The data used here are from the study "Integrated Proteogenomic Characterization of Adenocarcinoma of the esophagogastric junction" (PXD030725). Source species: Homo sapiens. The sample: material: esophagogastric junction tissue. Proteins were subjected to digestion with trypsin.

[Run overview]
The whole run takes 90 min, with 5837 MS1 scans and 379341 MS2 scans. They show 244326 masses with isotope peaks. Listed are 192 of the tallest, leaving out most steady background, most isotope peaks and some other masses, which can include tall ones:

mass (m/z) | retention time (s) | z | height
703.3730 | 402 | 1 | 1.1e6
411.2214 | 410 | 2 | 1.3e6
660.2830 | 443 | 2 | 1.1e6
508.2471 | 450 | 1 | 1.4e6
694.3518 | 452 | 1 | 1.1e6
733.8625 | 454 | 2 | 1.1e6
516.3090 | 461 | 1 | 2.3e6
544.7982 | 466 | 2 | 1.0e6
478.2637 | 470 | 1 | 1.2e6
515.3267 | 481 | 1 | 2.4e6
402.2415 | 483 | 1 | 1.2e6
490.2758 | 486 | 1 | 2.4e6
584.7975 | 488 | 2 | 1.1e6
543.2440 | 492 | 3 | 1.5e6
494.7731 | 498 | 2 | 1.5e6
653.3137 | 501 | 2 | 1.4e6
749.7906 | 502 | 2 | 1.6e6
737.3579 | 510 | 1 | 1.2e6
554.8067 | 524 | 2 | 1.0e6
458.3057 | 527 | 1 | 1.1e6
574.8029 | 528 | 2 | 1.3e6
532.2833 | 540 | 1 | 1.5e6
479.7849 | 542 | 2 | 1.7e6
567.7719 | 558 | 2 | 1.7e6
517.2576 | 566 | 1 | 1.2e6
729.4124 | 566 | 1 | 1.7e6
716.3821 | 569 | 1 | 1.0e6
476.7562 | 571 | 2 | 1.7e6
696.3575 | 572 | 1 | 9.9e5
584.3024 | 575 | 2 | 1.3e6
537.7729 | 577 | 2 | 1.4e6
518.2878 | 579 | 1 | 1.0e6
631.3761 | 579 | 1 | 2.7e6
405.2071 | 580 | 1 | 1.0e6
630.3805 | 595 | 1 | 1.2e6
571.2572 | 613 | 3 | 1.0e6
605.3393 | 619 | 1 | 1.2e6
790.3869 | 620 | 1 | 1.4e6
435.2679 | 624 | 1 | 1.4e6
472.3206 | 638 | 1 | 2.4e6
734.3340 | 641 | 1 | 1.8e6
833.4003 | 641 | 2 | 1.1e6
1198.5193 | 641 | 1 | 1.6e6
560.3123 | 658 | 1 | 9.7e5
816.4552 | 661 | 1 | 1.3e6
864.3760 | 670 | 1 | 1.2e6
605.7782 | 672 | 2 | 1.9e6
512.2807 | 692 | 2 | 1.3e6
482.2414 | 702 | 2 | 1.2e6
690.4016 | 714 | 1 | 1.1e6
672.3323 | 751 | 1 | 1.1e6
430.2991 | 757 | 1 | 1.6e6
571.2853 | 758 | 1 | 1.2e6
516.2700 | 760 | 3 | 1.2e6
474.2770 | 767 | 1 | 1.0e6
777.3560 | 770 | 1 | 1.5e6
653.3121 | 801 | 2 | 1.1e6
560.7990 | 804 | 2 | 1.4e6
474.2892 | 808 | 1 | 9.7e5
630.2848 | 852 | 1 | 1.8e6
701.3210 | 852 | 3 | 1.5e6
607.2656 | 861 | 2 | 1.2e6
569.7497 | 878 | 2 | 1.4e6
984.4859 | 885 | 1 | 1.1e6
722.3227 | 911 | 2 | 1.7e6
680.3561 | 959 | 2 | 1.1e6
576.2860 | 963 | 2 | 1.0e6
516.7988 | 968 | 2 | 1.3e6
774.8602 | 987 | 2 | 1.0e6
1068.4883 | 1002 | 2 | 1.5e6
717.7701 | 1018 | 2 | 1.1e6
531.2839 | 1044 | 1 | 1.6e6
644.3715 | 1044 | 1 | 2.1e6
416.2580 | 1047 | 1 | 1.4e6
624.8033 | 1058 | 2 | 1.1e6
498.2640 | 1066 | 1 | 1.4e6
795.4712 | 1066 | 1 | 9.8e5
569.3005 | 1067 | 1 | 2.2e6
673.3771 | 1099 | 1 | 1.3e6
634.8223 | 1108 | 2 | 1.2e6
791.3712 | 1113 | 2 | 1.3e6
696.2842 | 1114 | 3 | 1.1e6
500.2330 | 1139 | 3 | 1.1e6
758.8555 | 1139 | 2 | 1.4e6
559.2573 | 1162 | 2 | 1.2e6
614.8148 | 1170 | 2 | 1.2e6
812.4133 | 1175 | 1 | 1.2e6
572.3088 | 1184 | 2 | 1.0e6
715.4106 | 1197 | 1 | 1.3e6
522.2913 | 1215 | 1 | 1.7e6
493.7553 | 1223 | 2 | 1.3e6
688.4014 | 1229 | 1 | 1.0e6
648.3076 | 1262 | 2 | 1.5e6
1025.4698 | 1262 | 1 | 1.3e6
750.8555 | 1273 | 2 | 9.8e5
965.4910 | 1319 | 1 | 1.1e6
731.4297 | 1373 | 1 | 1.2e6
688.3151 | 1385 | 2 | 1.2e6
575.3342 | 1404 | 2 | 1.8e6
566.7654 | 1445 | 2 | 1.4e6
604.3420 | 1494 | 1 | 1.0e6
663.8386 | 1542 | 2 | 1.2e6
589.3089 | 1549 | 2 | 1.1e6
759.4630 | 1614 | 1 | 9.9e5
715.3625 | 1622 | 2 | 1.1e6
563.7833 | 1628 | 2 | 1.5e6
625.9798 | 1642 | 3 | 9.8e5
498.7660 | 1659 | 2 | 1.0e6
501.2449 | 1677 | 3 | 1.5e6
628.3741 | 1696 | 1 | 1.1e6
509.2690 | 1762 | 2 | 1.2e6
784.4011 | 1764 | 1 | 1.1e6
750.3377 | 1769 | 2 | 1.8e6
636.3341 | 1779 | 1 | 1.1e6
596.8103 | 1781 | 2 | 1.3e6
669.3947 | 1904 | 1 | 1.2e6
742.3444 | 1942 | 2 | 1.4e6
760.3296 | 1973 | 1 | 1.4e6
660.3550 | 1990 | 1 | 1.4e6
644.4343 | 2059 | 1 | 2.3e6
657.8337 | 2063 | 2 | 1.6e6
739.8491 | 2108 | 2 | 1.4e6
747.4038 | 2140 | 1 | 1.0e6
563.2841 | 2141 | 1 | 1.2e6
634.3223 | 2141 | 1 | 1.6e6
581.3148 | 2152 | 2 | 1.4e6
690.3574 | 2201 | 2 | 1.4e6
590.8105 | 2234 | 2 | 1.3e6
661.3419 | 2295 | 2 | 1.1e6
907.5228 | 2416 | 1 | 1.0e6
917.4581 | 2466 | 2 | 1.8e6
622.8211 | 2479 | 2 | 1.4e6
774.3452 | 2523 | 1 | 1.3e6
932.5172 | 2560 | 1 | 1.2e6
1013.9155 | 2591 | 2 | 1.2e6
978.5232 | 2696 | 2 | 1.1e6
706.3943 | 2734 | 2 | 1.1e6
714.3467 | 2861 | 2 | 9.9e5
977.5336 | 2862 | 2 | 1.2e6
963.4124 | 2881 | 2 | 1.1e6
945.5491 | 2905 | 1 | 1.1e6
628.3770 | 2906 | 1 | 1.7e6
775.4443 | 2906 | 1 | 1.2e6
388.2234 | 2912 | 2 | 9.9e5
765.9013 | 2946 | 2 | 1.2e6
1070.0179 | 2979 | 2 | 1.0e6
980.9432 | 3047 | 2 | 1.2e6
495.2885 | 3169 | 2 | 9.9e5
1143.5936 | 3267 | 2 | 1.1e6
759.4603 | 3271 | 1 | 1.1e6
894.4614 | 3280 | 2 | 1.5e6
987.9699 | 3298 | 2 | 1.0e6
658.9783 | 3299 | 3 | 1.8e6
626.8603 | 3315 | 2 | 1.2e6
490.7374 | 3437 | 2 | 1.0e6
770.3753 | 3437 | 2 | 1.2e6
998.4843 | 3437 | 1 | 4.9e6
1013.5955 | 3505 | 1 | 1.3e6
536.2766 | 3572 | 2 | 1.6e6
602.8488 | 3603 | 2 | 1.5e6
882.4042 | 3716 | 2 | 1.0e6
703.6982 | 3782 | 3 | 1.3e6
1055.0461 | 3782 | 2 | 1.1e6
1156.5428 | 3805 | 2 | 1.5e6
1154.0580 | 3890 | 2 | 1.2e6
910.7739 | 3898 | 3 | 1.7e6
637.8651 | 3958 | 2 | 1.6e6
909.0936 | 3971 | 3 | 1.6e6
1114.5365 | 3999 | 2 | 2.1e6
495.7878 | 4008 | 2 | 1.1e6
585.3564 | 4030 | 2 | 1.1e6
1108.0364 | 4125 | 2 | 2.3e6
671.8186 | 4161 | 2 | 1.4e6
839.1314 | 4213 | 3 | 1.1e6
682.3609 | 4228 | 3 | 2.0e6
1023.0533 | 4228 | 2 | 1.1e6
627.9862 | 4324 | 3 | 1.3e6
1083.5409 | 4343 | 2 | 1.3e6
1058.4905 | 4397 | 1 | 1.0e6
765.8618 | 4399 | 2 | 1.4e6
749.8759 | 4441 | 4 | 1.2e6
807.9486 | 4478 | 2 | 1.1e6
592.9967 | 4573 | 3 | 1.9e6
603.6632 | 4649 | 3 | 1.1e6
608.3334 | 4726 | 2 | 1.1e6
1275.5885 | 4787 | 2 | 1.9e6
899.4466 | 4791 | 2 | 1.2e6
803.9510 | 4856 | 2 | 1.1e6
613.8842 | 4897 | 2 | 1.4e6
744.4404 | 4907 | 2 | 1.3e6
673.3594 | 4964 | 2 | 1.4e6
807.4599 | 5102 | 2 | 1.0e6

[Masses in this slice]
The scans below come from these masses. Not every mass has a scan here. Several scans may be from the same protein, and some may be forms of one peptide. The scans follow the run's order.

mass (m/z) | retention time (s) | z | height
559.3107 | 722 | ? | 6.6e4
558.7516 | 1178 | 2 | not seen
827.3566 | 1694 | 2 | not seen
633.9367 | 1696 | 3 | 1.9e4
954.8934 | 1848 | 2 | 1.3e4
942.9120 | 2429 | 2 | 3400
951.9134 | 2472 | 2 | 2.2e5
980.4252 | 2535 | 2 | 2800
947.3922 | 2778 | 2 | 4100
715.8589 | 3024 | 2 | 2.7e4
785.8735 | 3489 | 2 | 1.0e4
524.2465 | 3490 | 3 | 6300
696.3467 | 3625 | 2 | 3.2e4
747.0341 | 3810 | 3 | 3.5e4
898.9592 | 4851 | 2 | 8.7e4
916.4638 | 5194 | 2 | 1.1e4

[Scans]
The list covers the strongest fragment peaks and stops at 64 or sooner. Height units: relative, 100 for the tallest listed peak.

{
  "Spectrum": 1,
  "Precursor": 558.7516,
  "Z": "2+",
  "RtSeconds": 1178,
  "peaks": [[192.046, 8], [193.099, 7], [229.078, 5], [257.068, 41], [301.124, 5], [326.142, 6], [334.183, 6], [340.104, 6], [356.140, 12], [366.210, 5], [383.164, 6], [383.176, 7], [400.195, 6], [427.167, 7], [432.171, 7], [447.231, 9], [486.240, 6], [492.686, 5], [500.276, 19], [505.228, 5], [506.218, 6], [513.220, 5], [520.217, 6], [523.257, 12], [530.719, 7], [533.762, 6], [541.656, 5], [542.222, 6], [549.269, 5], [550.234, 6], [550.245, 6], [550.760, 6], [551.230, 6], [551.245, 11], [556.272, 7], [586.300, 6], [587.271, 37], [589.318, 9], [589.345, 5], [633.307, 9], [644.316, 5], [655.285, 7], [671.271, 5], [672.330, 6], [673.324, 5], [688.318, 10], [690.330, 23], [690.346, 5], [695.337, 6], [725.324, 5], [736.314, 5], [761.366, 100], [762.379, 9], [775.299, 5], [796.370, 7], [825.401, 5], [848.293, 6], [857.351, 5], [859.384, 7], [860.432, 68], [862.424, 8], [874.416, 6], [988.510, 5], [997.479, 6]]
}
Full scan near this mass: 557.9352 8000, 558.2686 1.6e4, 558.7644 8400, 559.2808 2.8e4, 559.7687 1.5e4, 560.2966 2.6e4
Top hit: EEPGEQWNK (favoured, 65%)
Source protein: Putative uncharacterized protein FLJ36925 (Q8N9L7), if the peptide is right
Explained peaks:
761.366	y6
356.140	b3
447.231	y3
550.234	prec-NH3++

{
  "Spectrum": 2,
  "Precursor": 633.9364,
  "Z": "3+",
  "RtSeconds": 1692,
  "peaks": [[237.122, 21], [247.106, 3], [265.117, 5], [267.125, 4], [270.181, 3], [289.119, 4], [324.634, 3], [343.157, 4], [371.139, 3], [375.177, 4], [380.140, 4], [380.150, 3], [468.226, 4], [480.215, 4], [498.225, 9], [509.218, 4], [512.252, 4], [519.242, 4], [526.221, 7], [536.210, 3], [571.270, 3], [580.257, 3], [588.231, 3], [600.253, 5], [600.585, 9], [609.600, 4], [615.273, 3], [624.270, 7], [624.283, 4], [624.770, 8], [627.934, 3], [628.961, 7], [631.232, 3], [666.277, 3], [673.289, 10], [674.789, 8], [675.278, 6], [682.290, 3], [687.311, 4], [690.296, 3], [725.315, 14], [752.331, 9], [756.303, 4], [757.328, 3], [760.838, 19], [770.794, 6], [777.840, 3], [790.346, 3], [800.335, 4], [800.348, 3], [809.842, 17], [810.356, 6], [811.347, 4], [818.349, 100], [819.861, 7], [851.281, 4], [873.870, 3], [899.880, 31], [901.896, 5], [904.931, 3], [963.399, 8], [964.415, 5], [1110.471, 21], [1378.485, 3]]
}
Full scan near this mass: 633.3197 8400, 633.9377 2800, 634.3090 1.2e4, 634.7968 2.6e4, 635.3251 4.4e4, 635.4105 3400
Top hit: TYDATTHFET[Dehydrated]TC[Carbamidomethyl]DDIK (outside chance, 20%) / TYDATTHFETT[Dehydrated]C[Carbamidomethyl]DDIK (outside chance, 20%) / TYDATTHFETTC[Carbamidomethyl]D[Dehydrated]DIK (outside chance, 20%) / TYDATTHFETTC[Carbamidomethyl]DD[Dehydrated]IK (outside chance, 20%)
The peaks do not settle the modification site.
Source protein: Rab GDP dissociation inhibitor beta (GDI2, P50395), if the peptide is right
Explained peaks under the best match:
818.349	y14++
899.880	y15++
237.122	a2
1110.471	y9
760.838	y13++
809.842	y14-NH3++
725.315	y12++
600.585	y15+++ 13C
752.331	y13-NH3++
624.770	y10++ 13C
963.399	y8
674.789	y11++
624.270	y10++
265.117	b2
600.253	y15+++
615.273	y10-H2O++
247.106	b2-H2O
627.934	prec-H2O+++
666.277	y11-NH3++
380.150	b3
790.346	b7

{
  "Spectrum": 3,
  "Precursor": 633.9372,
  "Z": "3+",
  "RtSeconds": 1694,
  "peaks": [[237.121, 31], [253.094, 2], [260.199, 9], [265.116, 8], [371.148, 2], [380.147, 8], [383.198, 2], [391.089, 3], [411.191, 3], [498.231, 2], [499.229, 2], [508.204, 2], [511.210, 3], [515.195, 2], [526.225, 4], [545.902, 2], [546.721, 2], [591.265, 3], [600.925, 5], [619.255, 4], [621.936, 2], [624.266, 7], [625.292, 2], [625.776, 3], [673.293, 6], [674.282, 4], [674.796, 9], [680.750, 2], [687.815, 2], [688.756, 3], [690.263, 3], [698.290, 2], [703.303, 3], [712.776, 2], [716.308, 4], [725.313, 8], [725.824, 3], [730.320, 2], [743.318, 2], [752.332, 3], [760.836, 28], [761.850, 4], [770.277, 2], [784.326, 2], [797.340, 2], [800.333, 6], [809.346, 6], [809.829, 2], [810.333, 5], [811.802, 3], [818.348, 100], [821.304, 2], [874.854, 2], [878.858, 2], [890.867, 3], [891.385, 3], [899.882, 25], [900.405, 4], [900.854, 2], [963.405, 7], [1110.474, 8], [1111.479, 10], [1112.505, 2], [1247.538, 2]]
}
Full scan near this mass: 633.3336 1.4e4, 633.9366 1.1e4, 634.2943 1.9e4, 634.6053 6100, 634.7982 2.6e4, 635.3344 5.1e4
Top hit: TYDATTHFET[Dehydrated]TC[Carbamidomethyl]DDIK (outside chance, 25%) / TYDATTHFETT[Dehydrated]C[Carbamidomethyl]DDIK (outside chance, 25%) / TYDATTHFETTC[Carbamidomethyl]D[Dehydrated]DIK (outside chance, 15%) / TYDATTHFETTC[Carbamidomethyl]DD[Dehydrated]IK (outside chance, 15%)
The peaks do not settle the modification site.
Source protein: Rab GDP dissociation inhibitor beta (GDI2, P50395), if the peptide is right
Explained peaks under the best match:
818.348	y14++
237.121	a2
760.836	y13++
899.882	y15++
1111.479	y9 13C
260.199	y2
674.796	y11++
725.313	y12++
1110.474	y9
380.147	b3
265.116	b2
963.405	y8
624.266	y10++
809.346	y14-H2O++
716.308	y12-H2O++
891.385	y15-NH3++
625.776	b11++
811.802	b14-H2O++
890.867	y15-H2O++
391.089	internal C[Carbamidomethyl]DD
752.332	y13-NH3++
545.902	y14+++
1247.538	y10
809.829	y14-NH3++

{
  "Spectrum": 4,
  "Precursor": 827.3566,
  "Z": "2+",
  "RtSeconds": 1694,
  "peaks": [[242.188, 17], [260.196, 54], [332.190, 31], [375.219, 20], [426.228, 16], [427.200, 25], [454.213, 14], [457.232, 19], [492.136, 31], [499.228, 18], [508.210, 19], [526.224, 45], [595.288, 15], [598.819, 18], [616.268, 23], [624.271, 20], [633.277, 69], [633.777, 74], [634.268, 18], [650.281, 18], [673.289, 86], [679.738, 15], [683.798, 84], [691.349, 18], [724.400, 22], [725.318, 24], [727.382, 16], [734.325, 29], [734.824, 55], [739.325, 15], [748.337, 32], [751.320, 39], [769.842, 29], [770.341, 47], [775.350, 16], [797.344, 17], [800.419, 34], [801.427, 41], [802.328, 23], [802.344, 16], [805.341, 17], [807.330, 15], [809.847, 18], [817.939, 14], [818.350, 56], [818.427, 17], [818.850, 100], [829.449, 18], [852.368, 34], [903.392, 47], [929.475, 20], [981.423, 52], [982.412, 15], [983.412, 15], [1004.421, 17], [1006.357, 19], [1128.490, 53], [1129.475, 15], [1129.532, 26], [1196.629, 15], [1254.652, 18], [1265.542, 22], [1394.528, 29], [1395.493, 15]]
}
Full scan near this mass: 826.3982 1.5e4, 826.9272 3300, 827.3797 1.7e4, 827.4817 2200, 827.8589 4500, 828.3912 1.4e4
Top hit: DATTHFETTC[Carbamidomethyl]DDIK (secure, 99%)
Source protein: Rab GDP dissociation inhibitor beta (GDI2, P50395)
Explained peaks:
818.850	prec-NH3++
673.289	b6
683.798	y11++
633.777	y10++ 13C
633.277	y10++
818.350	prec-H2O++
260.196	y2
1128.490	y9
981.423	y8
903.392	b8
770.341	y13++ 13C
526.224	b5
751.320	y6
852.368	y7
492.136	internal TC[Carbamidomethyl]DD
1394.528	b12
734.325	y12++
769.842	y13++
725.318	y12-H2O++
1265.542	y10
375.219	y3
624.271	y10-H2O++
508.210	b5-H2O
650.281	y5
1004.421	b9
242.188	y2-H2O
802.344	b7

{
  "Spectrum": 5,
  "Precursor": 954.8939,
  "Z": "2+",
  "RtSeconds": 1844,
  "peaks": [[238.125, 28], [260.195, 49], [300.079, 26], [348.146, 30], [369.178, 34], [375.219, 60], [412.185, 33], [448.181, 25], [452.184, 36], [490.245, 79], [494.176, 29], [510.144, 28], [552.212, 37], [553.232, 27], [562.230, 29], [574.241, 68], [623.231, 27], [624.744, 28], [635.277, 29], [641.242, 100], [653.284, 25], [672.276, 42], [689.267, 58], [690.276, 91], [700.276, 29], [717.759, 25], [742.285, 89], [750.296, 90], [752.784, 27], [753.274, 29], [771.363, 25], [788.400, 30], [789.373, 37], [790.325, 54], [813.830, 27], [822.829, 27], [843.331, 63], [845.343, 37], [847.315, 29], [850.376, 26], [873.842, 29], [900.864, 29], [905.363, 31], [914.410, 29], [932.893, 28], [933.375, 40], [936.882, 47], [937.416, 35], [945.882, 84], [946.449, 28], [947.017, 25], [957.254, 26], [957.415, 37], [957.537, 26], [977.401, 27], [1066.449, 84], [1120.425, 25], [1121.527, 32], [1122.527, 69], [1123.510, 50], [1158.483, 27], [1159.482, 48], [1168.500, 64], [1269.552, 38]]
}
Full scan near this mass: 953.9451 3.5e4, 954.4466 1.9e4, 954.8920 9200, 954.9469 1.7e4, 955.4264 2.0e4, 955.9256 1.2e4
Top hit: TYDATTHFETTC[Trioxidation]DDIK (probable, 90%)
Source protein: Rab GDP dissociation inhibitor beta (GDI2, P50395)
Explained peaks:
641.242	y5
742.285	y6
945.882	prec-H2O++
1066.449	b9
490.245	y4
843.331	y7
375.219	y3
790.325	b7
260.195	y2
822.829	y14++
623.231	y5-H2O
813.830	y14-H2O++
653.284	b6

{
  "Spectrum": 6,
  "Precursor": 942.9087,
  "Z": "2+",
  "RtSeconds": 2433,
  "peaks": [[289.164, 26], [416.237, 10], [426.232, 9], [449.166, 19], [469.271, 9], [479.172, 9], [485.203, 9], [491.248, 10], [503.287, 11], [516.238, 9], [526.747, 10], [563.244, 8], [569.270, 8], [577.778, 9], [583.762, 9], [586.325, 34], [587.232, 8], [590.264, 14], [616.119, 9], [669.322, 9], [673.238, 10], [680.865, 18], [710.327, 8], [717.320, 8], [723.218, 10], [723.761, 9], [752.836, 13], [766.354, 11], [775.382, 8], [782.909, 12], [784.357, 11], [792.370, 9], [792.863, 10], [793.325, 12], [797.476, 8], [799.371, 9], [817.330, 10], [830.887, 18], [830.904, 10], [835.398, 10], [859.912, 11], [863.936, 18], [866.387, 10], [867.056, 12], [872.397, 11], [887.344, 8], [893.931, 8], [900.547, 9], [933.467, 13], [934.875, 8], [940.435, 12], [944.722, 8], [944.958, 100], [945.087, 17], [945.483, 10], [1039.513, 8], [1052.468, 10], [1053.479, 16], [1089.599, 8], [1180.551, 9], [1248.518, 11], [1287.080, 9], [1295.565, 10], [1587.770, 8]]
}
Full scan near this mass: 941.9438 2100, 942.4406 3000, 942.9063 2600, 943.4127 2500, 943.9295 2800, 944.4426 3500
Top hit: T[Dehydrated]DDYLDQPC[Carbamidomethyl]YETINR (outside chance, 15%) / TD[Dehydrated]DYLDQPC[Carbamidomethyl]YETINR (outside chance, 10%) / TDD[Dehydrated]YLDQPC[Carbamidomethyl]YETINR (outside chance, 10%)
The peaks do not settle the modification site.
Source protein: Rab GDP dissociation inhibitor beta (GDI2, P50395), if the peptide is right
Explained peaks under the best match:
289.164	y2
503.287	y4
526.747	y8++
1295.565	y10
1052.468	y8
1180.551	y9

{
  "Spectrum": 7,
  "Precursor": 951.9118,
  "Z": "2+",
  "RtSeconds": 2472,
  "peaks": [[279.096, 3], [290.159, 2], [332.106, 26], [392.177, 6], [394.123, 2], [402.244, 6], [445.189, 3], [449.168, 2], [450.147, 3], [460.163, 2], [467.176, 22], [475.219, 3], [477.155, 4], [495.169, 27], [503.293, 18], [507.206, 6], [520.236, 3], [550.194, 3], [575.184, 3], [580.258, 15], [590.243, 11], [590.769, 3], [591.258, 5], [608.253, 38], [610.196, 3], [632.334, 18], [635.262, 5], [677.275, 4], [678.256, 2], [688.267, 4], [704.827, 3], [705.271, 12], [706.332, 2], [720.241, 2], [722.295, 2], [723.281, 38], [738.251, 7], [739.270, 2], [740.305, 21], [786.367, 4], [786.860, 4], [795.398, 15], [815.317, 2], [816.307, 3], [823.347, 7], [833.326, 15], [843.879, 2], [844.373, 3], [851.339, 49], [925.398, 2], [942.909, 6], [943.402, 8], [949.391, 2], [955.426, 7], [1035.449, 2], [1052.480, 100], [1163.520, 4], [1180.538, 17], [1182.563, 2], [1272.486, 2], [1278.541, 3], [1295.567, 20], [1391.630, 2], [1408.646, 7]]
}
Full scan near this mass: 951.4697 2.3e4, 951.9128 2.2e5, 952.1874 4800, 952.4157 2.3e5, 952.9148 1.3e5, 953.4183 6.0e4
Top hit: TDDYLDQPC[Carbamidomethyl]YETINR (secure, 99%)
Source protein: Rab GDP dissociation inhibitor beta (GDI2, P50395)
Explained peaks:
1052.480	y8
851.339	b7
723.281	b6
608.253	b5
495.169	b4
332.106	b3
467.176	a4
1295.567	y10
632.334	y5
503.293	y4
1180.538	y9
580.258	a5
795.398	y6
833.326	b7-H2O
705.271	b6-H2O
590.243	b5-H2O
943.402	prec-NH3++
955.426	y7
823.347	a7
1408.646	y11
507.206	internal DDYL
402.244	y3
942.909	prec-H2O++
1163.520	y9-NH3
477.155	b4-H2O
550.194	internal PC[Carbamidomethyl]YE
704.827	y11++
590.769	y9++
279.096	internal DY
520.236	internal YLDQ
1278.541	y10-NH3
1035.449	y8-NH3
1391.630	y11-NH3
843.879	y13++
394.123	internal DDY

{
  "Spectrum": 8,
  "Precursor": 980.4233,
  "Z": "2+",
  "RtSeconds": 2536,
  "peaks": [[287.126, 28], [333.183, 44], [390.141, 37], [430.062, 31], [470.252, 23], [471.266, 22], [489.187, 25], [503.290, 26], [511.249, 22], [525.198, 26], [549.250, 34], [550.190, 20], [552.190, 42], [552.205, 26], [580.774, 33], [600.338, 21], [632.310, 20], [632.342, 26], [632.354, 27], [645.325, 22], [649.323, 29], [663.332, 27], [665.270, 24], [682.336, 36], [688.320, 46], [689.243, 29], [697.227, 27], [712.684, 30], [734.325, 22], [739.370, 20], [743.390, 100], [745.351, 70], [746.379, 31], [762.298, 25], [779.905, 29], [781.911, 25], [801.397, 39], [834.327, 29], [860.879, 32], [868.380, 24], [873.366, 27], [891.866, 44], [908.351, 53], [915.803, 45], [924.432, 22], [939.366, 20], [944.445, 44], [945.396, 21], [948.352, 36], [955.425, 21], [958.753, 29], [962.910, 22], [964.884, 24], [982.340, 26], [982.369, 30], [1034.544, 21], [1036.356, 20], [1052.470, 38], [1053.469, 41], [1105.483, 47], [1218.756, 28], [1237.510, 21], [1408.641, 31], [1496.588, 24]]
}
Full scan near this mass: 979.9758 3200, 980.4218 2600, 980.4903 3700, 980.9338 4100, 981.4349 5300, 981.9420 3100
Top hit: [Carbamidomethyl]-TDDYLDQPC[Carbamidomethyl]YETINR (outside chance, 35%)
Source protein: Rab GDP dissociation inhibitor beta (GDI2, P50395), if the peptide is right
Explained peaks:
908.351	b7
552.190	b4
1053.469	y8 13C
1052.470	y8
1408.641	y11
503.290	y4
632.342	y5
762.298	b6-H2O
665.270	b5
955.425	y7

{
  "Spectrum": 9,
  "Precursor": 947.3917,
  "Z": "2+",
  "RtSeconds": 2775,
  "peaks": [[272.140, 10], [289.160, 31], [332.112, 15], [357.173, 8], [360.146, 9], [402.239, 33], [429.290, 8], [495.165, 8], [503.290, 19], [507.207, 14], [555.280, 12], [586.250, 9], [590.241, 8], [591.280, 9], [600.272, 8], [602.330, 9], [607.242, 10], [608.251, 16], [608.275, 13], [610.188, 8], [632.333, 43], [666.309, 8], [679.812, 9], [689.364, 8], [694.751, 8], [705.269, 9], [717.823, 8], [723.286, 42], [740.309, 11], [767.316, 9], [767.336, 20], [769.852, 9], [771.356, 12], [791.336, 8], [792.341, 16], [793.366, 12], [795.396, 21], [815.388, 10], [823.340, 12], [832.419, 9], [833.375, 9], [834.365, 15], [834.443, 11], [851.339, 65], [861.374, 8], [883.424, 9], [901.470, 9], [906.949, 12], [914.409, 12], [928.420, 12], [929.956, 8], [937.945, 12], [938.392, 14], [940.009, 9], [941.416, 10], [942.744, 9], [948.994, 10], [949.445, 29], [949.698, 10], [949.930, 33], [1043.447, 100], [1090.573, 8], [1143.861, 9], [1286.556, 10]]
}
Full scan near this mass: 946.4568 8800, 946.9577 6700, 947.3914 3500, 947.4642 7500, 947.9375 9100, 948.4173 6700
Relative to scan 7, this peptide measures about 9.04 Da lighter. Shared peaks include scan 7's b4, b5, b6, b7, y3, y4, y5 and y6. Shifted by that mass, divided by the ion's charge: scan 7's y8 to 1043.447, y9++ to 586.250.
Top hit: TDDYLDQPC[Trioxidation]YETINR (probable, 90%)
Source protein: Rab GDP dissociation inhibitor beta (GDI2, P50395)
Explained peaks:
1043.447	y8
851.339	b7
632.333	y5
723.286	b6
402.239	y3
289.160	y2
795.396	y6
503.290	y4
608.251	b5
332.112	b3
507.207	internal DDYL
938.392	prec-H2O++
823.340	a7
272.140	y2-NH3
1286.556	y10
586.250	y9++
705.269	b6-H2O
357.173	internal LDQ
495.165	b4
590.241	b5-H2O

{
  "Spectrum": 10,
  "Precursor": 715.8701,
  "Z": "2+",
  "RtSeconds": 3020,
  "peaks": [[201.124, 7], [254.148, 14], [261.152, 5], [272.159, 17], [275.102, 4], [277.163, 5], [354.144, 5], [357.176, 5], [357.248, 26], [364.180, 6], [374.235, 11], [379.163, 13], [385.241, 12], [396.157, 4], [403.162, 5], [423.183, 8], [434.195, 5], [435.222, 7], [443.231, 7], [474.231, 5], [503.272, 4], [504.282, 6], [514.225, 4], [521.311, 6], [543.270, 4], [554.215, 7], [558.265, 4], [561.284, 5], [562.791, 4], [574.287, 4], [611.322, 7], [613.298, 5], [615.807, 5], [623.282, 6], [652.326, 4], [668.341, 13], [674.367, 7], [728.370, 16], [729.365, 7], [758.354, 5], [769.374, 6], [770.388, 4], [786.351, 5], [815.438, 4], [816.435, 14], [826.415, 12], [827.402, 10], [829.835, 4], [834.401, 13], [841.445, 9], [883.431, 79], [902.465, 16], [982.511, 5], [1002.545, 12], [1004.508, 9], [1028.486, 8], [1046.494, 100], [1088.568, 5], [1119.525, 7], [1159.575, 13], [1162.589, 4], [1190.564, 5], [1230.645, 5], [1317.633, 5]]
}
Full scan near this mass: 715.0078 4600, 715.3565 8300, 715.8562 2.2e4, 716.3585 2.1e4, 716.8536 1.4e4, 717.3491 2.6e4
Top hit: LSAIYGGTYMLNK (secure, 99%)
Source protein: Rab GDP dissociation inhibitor beta (GDI2, P50395) (or a close relative)
Explained peaks:
1046.494	y9
883.431	y8
357.248	a4
272.159	b3
254.148	b3-H2O
1159.575	y10
668.341	y5
826.415	y7
385.241	b4
374.235	y3
1028.486	y9-H2O
435.222	internal SAIY
201.124	b2
769.374	y6
615.807	y11++
1317.633	y12
261.152	y2
396.157	internal TYM

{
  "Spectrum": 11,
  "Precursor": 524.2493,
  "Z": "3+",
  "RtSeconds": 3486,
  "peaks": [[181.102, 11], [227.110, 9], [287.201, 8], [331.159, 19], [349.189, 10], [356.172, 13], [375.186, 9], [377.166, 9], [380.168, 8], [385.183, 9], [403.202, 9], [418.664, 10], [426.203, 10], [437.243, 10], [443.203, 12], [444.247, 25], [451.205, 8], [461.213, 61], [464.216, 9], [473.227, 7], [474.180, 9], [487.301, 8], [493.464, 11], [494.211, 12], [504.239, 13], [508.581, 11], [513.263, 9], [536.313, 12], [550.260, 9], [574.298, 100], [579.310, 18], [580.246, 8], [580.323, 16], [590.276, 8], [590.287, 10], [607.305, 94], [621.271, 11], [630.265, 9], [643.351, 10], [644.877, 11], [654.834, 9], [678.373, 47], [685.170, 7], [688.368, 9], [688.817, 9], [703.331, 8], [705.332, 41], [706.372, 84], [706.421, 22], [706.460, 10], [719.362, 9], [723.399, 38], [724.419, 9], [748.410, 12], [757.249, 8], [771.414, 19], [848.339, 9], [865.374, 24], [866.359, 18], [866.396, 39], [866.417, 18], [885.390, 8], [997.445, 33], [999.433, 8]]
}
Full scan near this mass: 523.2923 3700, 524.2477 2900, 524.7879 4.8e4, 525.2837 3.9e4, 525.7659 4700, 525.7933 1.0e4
Top hit: KSDIYVC[Carbamidomethyl]MISFAH (secure, 99%)
Source protein: Rab GDP dissociation inhibitor beta (GDI2, P50395)
Explained peaks:
574.298	y5
607.305	b5
706.372	b6
461.213	y4
705.332	y6
997.445	b8
444.247	b4
865.374	y7
331.159	b3
866.417	b7
579.310	a5
356.172	y3-H2O
443.203	y4-H2O
590.287	b5-NH3
227.110	y2
688.368	b6-H2O
590.276	b10-H2O++

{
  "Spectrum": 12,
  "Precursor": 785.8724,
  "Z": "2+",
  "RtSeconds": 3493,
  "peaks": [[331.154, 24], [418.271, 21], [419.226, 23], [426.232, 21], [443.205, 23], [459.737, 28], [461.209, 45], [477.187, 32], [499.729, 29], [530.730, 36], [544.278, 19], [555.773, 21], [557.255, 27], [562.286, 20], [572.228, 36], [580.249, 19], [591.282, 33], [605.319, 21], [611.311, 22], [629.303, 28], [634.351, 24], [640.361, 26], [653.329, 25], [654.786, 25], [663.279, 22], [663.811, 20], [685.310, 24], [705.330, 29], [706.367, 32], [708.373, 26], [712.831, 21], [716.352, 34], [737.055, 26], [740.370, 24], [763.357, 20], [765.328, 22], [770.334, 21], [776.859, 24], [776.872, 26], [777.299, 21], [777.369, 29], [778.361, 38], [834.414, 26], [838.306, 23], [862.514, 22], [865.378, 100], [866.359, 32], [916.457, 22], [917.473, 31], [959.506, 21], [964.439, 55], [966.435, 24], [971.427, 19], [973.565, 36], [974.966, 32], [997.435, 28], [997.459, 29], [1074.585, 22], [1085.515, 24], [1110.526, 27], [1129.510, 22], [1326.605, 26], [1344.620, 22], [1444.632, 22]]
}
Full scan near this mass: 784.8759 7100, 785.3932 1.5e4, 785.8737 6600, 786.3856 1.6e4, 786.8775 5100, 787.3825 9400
Same neutral mass as scan 11, in a different charge state and at about the same time. The peaks in common include scan 11's b3, b6, b8, y4, y6 and y7.
Top hit: KSDIYVC[Carbamidomethyl]MISFAH (secure, 99%)
Source protein: Rab GDP dissociation inhibitor beta (GDI2, P50395)
Explained peaks:
865.378	y7
964.439	y8
461.209	y4
706.367	b6
997.459	b8
705.330	y6
777.369	prec-NH3++
1110.526	b9
1326.605	b11-H2O
776.872	prec-H2O++
331.154	b3
443.205	y4-H2O
419.226	internal ISFA
1344.620	b11
712.831	y12-H2O++
426.232	b4-H2O
555.773	b9++
663.811	b11-H2O++

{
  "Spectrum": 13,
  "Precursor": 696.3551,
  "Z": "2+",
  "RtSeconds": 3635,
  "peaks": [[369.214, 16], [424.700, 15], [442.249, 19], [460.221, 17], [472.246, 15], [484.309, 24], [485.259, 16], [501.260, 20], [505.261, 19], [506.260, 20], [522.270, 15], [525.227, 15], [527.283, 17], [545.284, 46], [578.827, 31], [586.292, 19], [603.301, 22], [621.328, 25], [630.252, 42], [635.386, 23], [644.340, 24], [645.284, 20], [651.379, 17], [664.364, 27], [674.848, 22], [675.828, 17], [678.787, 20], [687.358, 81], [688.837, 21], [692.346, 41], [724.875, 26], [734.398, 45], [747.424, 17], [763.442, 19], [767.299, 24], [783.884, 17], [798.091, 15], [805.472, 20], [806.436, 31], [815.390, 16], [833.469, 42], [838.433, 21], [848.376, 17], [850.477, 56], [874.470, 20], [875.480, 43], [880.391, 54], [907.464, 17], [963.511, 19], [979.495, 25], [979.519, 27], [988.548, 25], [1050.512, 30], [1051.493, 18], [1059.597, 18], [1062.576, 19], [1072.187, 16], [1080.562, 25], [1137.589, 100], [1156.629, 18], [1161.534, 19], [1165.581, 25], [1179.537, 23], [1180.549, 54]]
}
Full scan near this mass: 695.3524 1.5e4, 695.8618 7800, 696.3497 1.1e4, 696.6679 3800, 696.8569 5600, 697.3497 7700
Top hit: [Delta:H(2)C(2)]-DLGTESQIFISR (favoured, 75%)
Source protein: Rab GDP dissociation inhibitor beta (GDI2, P50395), if the peptide is right
Explained peaks:
1137.589	y10
687.358	prec-H2O++
850.477	y7
979.519	y8
1080.562	y9
635.386	y5
763.442	y6

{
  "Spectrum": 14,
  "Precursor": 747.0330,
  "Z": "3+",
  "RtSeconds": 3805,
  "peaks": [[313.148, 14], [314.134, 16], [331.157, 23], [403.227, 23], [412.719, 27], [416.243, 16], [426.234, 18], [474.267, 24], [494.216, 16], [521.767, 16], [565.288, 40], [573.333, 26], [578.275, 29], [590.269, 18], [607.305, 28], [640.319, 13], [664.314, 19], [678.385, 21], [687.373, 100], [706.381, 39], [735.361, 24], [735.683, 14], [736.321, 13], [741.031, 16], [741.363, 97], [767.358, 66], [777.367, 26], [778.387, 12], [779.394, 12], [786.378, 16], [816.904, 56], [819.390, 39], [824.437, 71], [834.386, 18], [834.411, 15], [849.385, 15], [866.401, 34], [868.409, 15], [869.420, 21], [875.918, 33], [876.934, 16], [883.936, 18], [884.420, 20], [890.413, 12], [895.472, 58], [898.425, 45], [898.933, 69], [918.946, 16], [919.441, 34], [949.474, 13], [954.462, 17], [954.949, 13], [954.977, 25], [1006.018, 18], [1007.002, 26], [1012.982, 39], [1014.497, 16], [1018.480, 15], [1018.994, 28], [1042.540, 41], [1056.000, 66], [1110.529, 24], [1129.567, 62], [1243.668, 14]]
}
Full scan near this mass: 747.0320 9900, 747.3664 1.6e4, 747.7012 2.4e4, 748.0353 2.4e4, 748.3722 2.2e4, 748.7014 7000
Against scan 12, the neutral mass is about 668.35 Da heavier. Shared peaks include that scan's b3, b6 and b9. Shifted by that mass: that scan's y4 to 1129.567 (y11 here).
Top hit: KSDIYVC[Carbamidomethyl]MISFAHNVAAQGK (secure, 99%)
Source protein: Rab GDP dissociation inhibitor beta (GDI2, P50395)
Explained peaks:
687.373	y7
741.363	prec-NH3+++
824.437	y8
898.933	y16++ 13C
767.358	y14++
1056.000	y19++
1129.567	y11
895.472	y9
816.904	y15++
898.425	y16++
1042.540	y10
565.288	y11++
706.381	b6
919.441	b16++ 13C
866.401	b7
607.305	b5
412.719	y8++
573.333	y6
954.977	y17++
474.267	y5
1110.529	b9
331.157	b3
403.227	y4
664.314	b11-NH3++
426.234	b4-H2O
590.269	b10-H2O++
954.462	b17++
741.031	prec-H2O+++
314.134	b3-NH3
521.767	y10++
918.946	b16++
1018.480	b18++
849.385	b7-NH3
313.148	b3-H2O

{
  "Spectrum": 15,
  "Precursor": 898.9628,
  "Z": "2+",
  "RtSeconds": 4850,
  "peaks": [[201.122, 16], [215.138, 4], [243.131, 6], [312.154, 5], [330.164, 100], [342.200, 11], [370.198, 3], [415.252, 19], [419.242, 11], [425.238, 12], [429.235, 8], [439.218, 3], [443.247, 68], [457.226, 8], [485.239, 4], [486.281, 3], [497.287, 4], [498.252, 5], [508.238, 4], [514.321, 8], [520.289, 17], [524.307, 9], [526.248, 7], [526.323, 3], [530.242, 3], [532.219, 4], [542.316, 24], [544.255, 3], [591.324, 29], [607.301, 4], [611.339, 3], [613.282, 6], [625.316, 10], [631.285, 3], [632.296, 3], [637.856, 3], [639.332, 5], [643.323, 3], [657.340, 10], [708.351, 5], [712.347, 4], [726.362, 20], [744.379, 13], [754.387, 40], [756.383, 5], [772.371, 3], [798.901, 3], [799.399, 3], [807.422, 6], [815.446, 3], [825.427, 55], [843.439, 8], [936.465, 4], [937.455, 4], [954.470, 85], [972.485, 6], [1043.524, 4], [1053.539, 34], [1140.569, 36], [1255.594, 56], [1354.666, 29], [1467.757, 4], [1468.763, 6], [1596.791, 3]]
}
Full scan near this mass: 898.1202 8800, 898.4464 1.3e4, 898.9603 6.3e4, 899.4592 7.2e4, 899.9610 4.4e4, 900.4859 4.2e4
Top hit: ELSLDVSIC[Carbamidomethyl]KSVQYR (favoured, 70%)
Explained peaks:
330.164	b3
443.247	b4
825.427	y14-H2O++
1140.569	y9
1053.539	y8
1354.666	y11
726.362	b7-H2O
415.252	a4
201.122	internal LS
744.379	b7
425.238	b4-H2O
657.340	b6
1468.763	y12 13C
243.131	b2
639.332	b6-H2O
312.154	b3-H2O
1467.757	y12
215.138	a2

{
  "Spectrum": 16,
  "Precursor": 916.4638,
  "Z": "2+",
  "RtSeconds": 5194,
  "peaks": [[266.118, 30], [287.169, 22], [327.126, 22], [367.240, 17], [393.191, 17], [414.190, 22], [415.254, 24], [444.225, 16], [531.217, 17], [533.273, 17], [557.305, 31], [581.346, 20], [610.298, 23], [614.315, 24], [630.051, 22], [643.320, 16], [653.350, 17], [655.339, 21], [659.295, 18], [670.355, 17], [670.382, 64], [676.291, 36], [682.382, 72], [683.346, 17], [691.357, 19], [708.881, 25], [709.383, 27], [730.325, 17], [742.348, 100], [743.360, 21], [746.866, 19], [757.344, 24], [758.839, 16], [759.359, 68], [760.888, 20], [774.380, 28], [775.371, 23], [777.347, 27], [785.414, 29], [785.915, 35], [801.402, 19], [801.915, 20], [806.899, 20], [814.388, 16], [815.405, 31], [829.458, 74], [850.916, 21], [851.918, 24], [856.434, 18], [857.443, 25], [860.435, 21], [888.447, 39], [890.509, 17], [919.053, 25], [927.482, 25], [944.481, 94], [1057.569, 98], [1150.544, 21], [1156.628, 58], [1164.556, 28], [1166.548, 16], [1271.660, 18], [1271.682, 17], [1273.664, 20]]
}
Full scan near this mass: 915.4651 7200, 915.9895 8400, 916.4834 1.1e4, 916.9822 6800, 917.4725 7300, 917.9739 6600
Top hit: FDLGQDVIDFTGHALAL (secure, 99%)
Source protein: Rab GDP dissociation inhibitor beta (GDI2, P50395) (or a close relative)
Explained peaks:
1057.569	y10
944.481	y9
829.458	y8
682.382	y7
1156.628	y11
888.447	b8
676.291	b6
785.915	y15++ 13C
815.405	b15++
785.414	y15++
757.344	b7-H2O
775.371	b7
850.916	b16++
1150.544	b10
581.346	y6
806.899	b15-NH3++
691.357	y13-H2O++
1271.660	y12

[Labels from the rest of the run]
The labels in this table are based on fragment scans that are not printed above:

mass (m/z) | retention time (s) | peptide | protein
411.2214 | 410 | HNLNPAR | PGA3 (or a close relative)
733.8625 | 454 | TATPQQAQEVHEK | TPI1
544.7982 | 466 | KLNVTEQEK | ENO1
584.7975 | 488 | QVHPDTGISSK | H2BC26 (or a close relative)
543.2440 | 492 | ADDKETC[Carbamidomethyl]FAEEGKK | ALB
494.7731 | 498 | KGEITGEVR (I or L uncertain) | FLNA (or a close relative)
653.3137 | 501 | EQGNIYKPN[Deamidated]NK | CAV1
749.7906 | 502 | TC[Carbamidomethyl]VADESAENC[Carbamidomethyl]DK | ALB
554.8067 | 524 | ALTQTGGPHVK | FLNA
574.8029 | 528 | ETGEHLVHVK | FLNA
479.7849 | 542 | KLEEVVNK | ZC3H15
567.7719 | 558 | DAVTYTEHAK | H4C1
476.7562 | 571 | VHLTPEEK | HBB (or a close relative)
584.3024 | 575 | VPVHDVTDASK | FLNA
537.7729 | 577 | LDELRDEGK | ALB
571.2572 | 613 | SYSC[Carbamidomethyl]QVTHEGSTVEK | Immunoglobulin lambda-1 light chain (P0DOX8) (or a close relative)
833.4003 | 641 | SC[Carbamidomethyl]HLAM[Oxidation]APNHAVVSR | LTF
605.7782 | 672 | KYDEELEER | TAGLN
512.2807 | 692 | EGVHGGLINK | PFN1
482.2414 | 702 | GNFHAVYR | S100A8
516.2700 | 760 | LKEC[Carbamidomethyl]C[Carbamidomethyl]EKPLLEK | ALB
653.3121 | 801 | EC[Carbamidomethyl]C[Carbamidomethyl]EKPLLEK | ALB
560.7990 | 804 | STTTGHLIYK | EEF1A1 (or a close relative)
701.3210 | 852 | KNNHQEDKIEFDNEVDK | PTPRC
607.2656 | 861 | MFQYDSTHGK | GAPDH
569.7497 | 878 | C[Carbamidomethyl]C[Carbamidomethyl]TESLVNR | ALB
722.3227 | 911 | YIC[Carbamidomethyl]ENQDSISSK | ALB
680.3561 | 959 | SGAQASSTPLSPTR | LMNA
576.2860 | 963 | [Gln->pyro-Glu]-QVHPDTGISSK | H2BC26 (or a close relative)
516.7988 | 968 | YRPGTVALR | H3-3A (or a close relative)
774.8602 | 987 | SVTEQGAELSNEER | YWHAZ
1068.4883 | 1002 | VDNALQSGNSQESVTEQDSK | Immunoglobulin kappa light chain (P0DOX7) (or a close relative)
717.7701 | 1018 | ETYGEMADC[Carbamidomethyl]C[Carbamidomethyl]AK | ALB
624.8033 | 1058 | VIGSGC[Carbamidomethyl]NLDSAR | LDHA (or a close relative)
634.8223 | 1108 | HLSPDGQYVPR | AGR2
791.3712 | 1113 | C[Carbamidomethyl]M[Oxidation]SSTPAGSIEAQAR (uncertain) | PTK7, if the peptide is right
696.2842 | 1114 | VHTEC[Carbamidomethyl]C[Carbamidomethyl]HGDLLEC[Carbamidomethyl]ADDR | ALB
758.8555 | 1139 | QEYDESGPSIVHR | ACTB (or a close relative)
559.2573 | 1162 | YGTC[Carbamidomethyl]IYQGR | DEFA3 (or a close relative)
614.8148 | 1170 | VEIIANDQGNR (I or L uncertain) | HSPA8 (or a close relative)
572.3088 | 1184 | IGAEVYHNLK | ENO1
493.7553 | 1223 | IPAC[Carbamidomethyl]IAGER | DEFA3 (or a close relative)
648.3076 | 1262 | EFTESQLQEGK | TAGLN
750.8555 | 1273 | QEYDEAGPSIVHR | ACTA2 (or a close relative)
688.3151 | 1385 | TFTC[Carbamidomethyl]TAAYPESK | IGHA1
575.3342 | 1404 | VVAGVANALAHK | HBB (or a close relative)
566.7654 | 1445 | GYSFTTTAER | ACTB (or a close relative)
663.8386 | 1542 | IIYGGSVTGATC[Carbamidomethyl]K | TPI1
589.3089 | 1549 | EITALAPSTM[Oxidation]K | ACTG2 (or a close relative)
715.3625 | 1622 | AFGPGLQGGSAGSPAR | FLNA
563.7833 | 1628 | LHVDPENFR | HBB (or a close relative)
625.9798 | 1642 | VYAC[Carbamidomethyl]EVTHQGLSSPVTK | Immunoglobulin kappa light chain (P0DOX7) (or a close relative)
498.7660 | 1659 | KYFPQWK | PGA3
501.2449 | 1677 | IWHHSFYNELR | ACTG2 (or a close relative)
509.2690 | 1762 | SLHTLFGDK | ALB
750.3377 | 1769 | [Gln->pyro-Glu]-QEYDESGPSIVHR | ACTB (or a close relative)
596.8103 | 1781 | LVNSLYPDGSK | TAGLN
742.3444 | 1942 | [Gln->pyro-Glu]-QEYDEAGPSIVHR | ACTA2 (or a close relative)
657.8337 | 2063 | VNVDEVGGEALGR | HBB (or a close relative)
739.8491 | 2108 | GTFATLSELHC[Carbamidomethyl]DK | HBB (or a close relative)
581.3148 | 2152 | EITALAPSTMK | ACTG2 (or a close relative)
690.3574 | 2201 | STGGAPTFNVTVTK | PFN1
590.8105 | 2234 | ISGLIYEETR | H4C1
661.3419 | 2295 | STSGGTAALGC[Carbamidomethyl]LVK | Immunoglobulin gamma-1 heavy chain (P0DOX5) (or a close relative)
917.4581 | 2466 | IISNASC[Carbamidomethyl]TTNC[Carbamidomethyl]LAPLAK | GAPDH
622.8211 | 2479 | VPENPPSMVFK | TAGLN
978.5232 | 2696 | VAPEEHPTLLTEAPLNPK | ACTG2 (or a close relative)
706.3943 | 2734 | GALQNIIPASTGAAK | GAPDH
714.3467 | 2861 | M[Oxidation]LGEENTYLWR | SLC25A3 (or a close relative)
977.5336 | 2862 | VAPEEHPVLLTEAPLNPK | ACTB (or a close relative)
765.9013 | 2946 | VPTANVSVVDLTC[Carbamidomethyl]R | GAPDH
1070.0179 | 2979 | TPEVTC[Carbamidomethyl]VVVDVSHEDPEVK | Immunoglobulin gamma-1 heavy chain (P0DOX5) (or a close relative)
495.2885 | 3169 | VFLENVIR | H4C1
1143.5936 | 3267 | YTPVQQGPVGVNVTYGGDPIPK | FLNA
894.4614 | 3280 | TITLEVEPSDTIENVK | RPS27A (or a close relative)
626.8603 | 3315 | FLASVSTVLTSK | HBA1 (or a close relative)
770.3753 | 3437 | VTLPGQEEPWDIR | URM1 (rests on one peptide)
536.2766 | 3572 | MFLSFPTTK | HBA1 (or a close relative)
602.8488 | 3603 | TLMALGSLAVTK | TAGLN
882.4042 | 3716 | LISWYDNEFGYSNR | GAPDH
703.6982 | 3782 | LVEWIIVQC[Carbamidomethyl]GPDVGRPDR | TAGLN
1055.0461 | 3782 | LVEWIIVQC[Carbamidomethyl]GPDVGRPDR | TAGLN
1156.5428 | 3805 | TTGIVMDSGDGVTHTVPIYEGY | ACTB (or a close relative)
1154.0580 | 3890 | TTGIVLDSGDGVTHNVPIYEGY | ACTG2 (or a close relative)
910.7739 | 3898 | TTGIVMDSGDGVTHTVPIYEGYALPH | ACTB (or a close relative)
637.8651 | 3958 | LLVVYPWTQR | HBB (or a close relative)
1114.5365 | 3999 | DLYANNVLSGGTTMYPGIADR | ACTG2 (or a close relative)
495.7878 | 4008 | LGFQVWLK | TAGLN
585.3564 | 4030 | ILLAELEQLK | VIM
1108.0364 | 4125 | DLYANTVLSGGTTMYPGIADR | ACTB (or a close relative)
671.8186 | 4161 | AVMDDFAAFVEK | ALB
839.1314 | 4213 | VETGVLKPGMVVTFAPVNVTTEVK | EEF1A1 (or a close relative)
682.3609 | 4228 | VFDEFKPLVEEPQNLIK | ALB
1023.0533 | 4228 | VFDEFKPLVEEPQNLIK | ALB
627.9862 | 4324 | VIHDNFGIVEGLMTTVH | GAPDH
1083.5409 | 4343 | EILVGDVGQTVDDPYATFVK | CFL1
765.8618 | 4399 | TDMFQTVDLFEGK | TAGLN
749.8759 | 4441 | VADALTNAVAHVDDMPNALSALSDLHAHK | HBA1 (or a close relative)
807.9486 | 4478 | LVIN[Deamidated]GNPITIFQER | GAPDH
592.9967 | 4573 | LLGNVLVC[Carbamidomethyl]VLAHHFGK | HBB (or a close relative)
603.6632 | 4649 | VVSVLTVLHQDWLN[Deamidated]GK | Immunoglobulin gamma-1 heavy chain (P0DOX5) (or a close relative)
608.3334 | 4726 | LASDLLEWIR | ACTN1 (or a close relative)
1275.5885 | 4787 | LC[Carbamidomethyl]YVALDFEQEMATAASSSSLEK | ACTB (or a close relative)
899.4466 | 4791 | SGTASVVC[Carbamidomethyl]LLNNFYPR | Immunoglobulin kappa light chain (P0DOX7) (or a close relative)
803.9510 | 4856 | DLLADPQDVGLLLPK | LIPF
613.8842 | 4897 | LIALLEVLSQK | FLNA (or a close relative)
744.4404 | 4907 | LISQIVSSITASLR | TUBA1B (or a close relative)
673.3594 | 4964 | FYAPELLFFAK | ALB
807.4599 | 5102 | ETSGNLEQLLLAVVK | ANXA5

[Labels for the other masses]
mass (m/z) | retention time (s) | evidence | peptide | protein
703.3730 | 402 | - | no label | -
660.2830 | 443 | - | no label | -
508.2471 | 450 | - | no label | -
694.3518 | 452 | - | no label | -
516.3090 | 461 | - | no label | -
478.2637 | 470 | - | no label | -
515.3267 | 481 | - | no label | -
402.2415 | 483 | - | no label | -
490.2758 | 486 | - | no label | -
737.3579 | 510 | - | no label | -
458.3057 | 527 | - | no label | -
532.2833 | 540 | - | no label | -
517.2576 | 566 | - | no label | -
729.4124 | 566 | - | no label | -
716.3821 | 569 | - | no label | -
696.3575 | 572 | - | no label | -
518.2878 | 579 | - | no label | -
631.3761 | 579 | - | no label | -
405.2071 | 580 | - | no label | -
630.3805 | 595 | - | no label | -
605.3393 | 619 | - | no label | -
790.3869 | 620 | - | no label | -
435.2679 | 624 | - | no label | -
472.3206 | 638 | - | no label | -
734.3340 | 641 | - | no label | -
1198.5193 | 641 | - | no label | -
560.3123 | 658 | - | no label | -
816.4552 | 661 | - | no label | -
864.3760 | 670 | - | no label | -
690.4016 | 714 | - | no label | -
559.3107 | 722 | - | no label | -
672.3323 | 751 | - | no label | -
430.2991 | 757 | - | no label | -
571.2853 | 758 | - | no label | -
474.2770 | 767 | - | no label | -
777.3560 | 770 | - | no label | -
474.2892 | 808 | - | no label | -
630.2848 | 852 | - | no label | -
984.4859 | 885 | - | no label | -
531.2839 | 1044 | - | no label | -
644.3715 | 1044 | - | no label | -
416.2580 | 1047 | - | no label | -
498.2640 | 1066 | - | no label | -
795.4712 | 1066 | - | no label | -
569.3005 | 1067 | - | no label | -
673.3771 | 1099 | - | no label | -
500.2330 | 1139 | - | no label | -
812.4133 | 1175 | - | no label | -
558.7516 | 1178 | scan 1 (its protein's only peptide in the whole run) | EEPGEQWNK (uncertain) | Putative uncharacterized protein FLJ36925 (Q8N9L7), if the peptide is right (rests on one peptide)
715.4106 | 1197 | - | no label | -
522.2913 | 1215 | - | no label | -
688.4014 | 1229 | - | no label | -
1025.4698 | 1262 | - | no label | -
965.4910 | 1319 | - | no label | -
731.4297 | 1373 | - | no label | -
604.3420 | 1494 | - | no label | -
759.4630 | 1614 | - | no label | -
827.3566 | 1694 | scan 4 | DATTHFETTC[Carbamidomethyl]DDIK | GDI2
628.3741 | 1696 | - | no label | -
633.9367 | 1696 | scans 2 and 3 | TYDATTHFET[Dehydrated]TC[Carbamidomethyl]DDIK (only a guess) | GDI2, if the peptide is right
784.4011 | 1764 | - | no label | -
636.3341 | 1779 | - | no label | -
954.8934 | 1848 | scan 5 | TYDATTHFETTC[Trioxidation]DDIK | GDI2
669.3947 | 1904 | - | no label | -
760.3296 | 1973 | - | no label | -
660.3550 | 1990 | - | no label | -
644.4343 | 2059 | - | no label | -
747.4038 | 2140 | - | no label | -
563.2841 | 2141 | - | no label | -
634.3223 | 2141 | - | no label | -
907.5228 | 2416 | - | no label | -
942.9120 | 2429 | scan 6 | T[Dehydrated]DDYLDQPC[Carbamidomethyl]YETINR (only a guess) | GDI2, if the peptide is right
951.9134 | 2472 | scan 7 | TDDYLDQPC[Carbamidomethyl]YETINR | GDI2
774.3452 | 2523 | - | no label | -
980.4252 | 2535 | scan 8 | [Carbamidomethyl]-TDDYLDQPC[Carbamidomethyl]YETINR (only a guess) | GDI2, if the peptide is right
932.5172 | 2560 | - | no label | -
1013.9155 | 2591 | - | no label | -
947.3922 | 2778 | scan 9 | TDDYLDQPC[Trioxidation]YETINR | GDI2
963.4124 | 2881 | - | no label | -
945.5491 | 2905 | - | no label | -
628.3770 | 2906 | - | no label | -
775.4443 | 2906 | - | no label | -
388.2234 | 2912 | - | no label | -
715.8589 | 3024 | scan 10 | LSAIYGGTYMLNK | GDI2 (or a close relative)
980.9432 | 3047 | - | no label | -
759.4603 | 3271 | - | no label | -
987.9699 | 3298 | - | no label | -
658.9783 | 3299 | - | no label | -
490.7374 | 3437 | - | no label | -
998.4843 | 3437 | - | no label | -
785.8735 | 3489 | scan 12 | KSDIYVC[Carbamidomethyl]MISFAH | GDI2
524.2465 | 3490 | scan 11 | KSDIYVC[Carbamidomethyl]MISFAH | GDI2
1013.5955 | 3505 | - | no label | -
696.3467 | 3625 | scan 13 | [Delta:H(2)C(2)]-DLGTESQIFISR (uncertain) | GDI2, if the peptide is right
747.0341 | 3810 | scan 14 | KSDIYVC[Carbamidomethyl]MISFAHNVAAQGK | GDI2
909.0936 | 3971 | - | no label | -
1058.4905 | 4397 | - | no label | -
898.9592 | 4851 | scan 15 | ELSLDVSIC[Carbamidomethyl]KSVQYR (uncertain) | -
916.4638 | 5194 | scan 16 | FDLGQDVIDFTGHALAL | GDI2 (or a close relative)

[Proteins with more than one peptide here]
- Scans 4, 5, 7, 9, 10, 11, 12, 14 and 16: 7 peptides of Rab GDP dissociation inhibitor beta (GDI2, P50395). These scans cover residues 175-191, 194-208, 241-253, 329-348 and 403-418 of its 445 residues. 2 of the peptides could also come from a close relative. Scans 2, 3, 6, 8 and 13 may belong here too.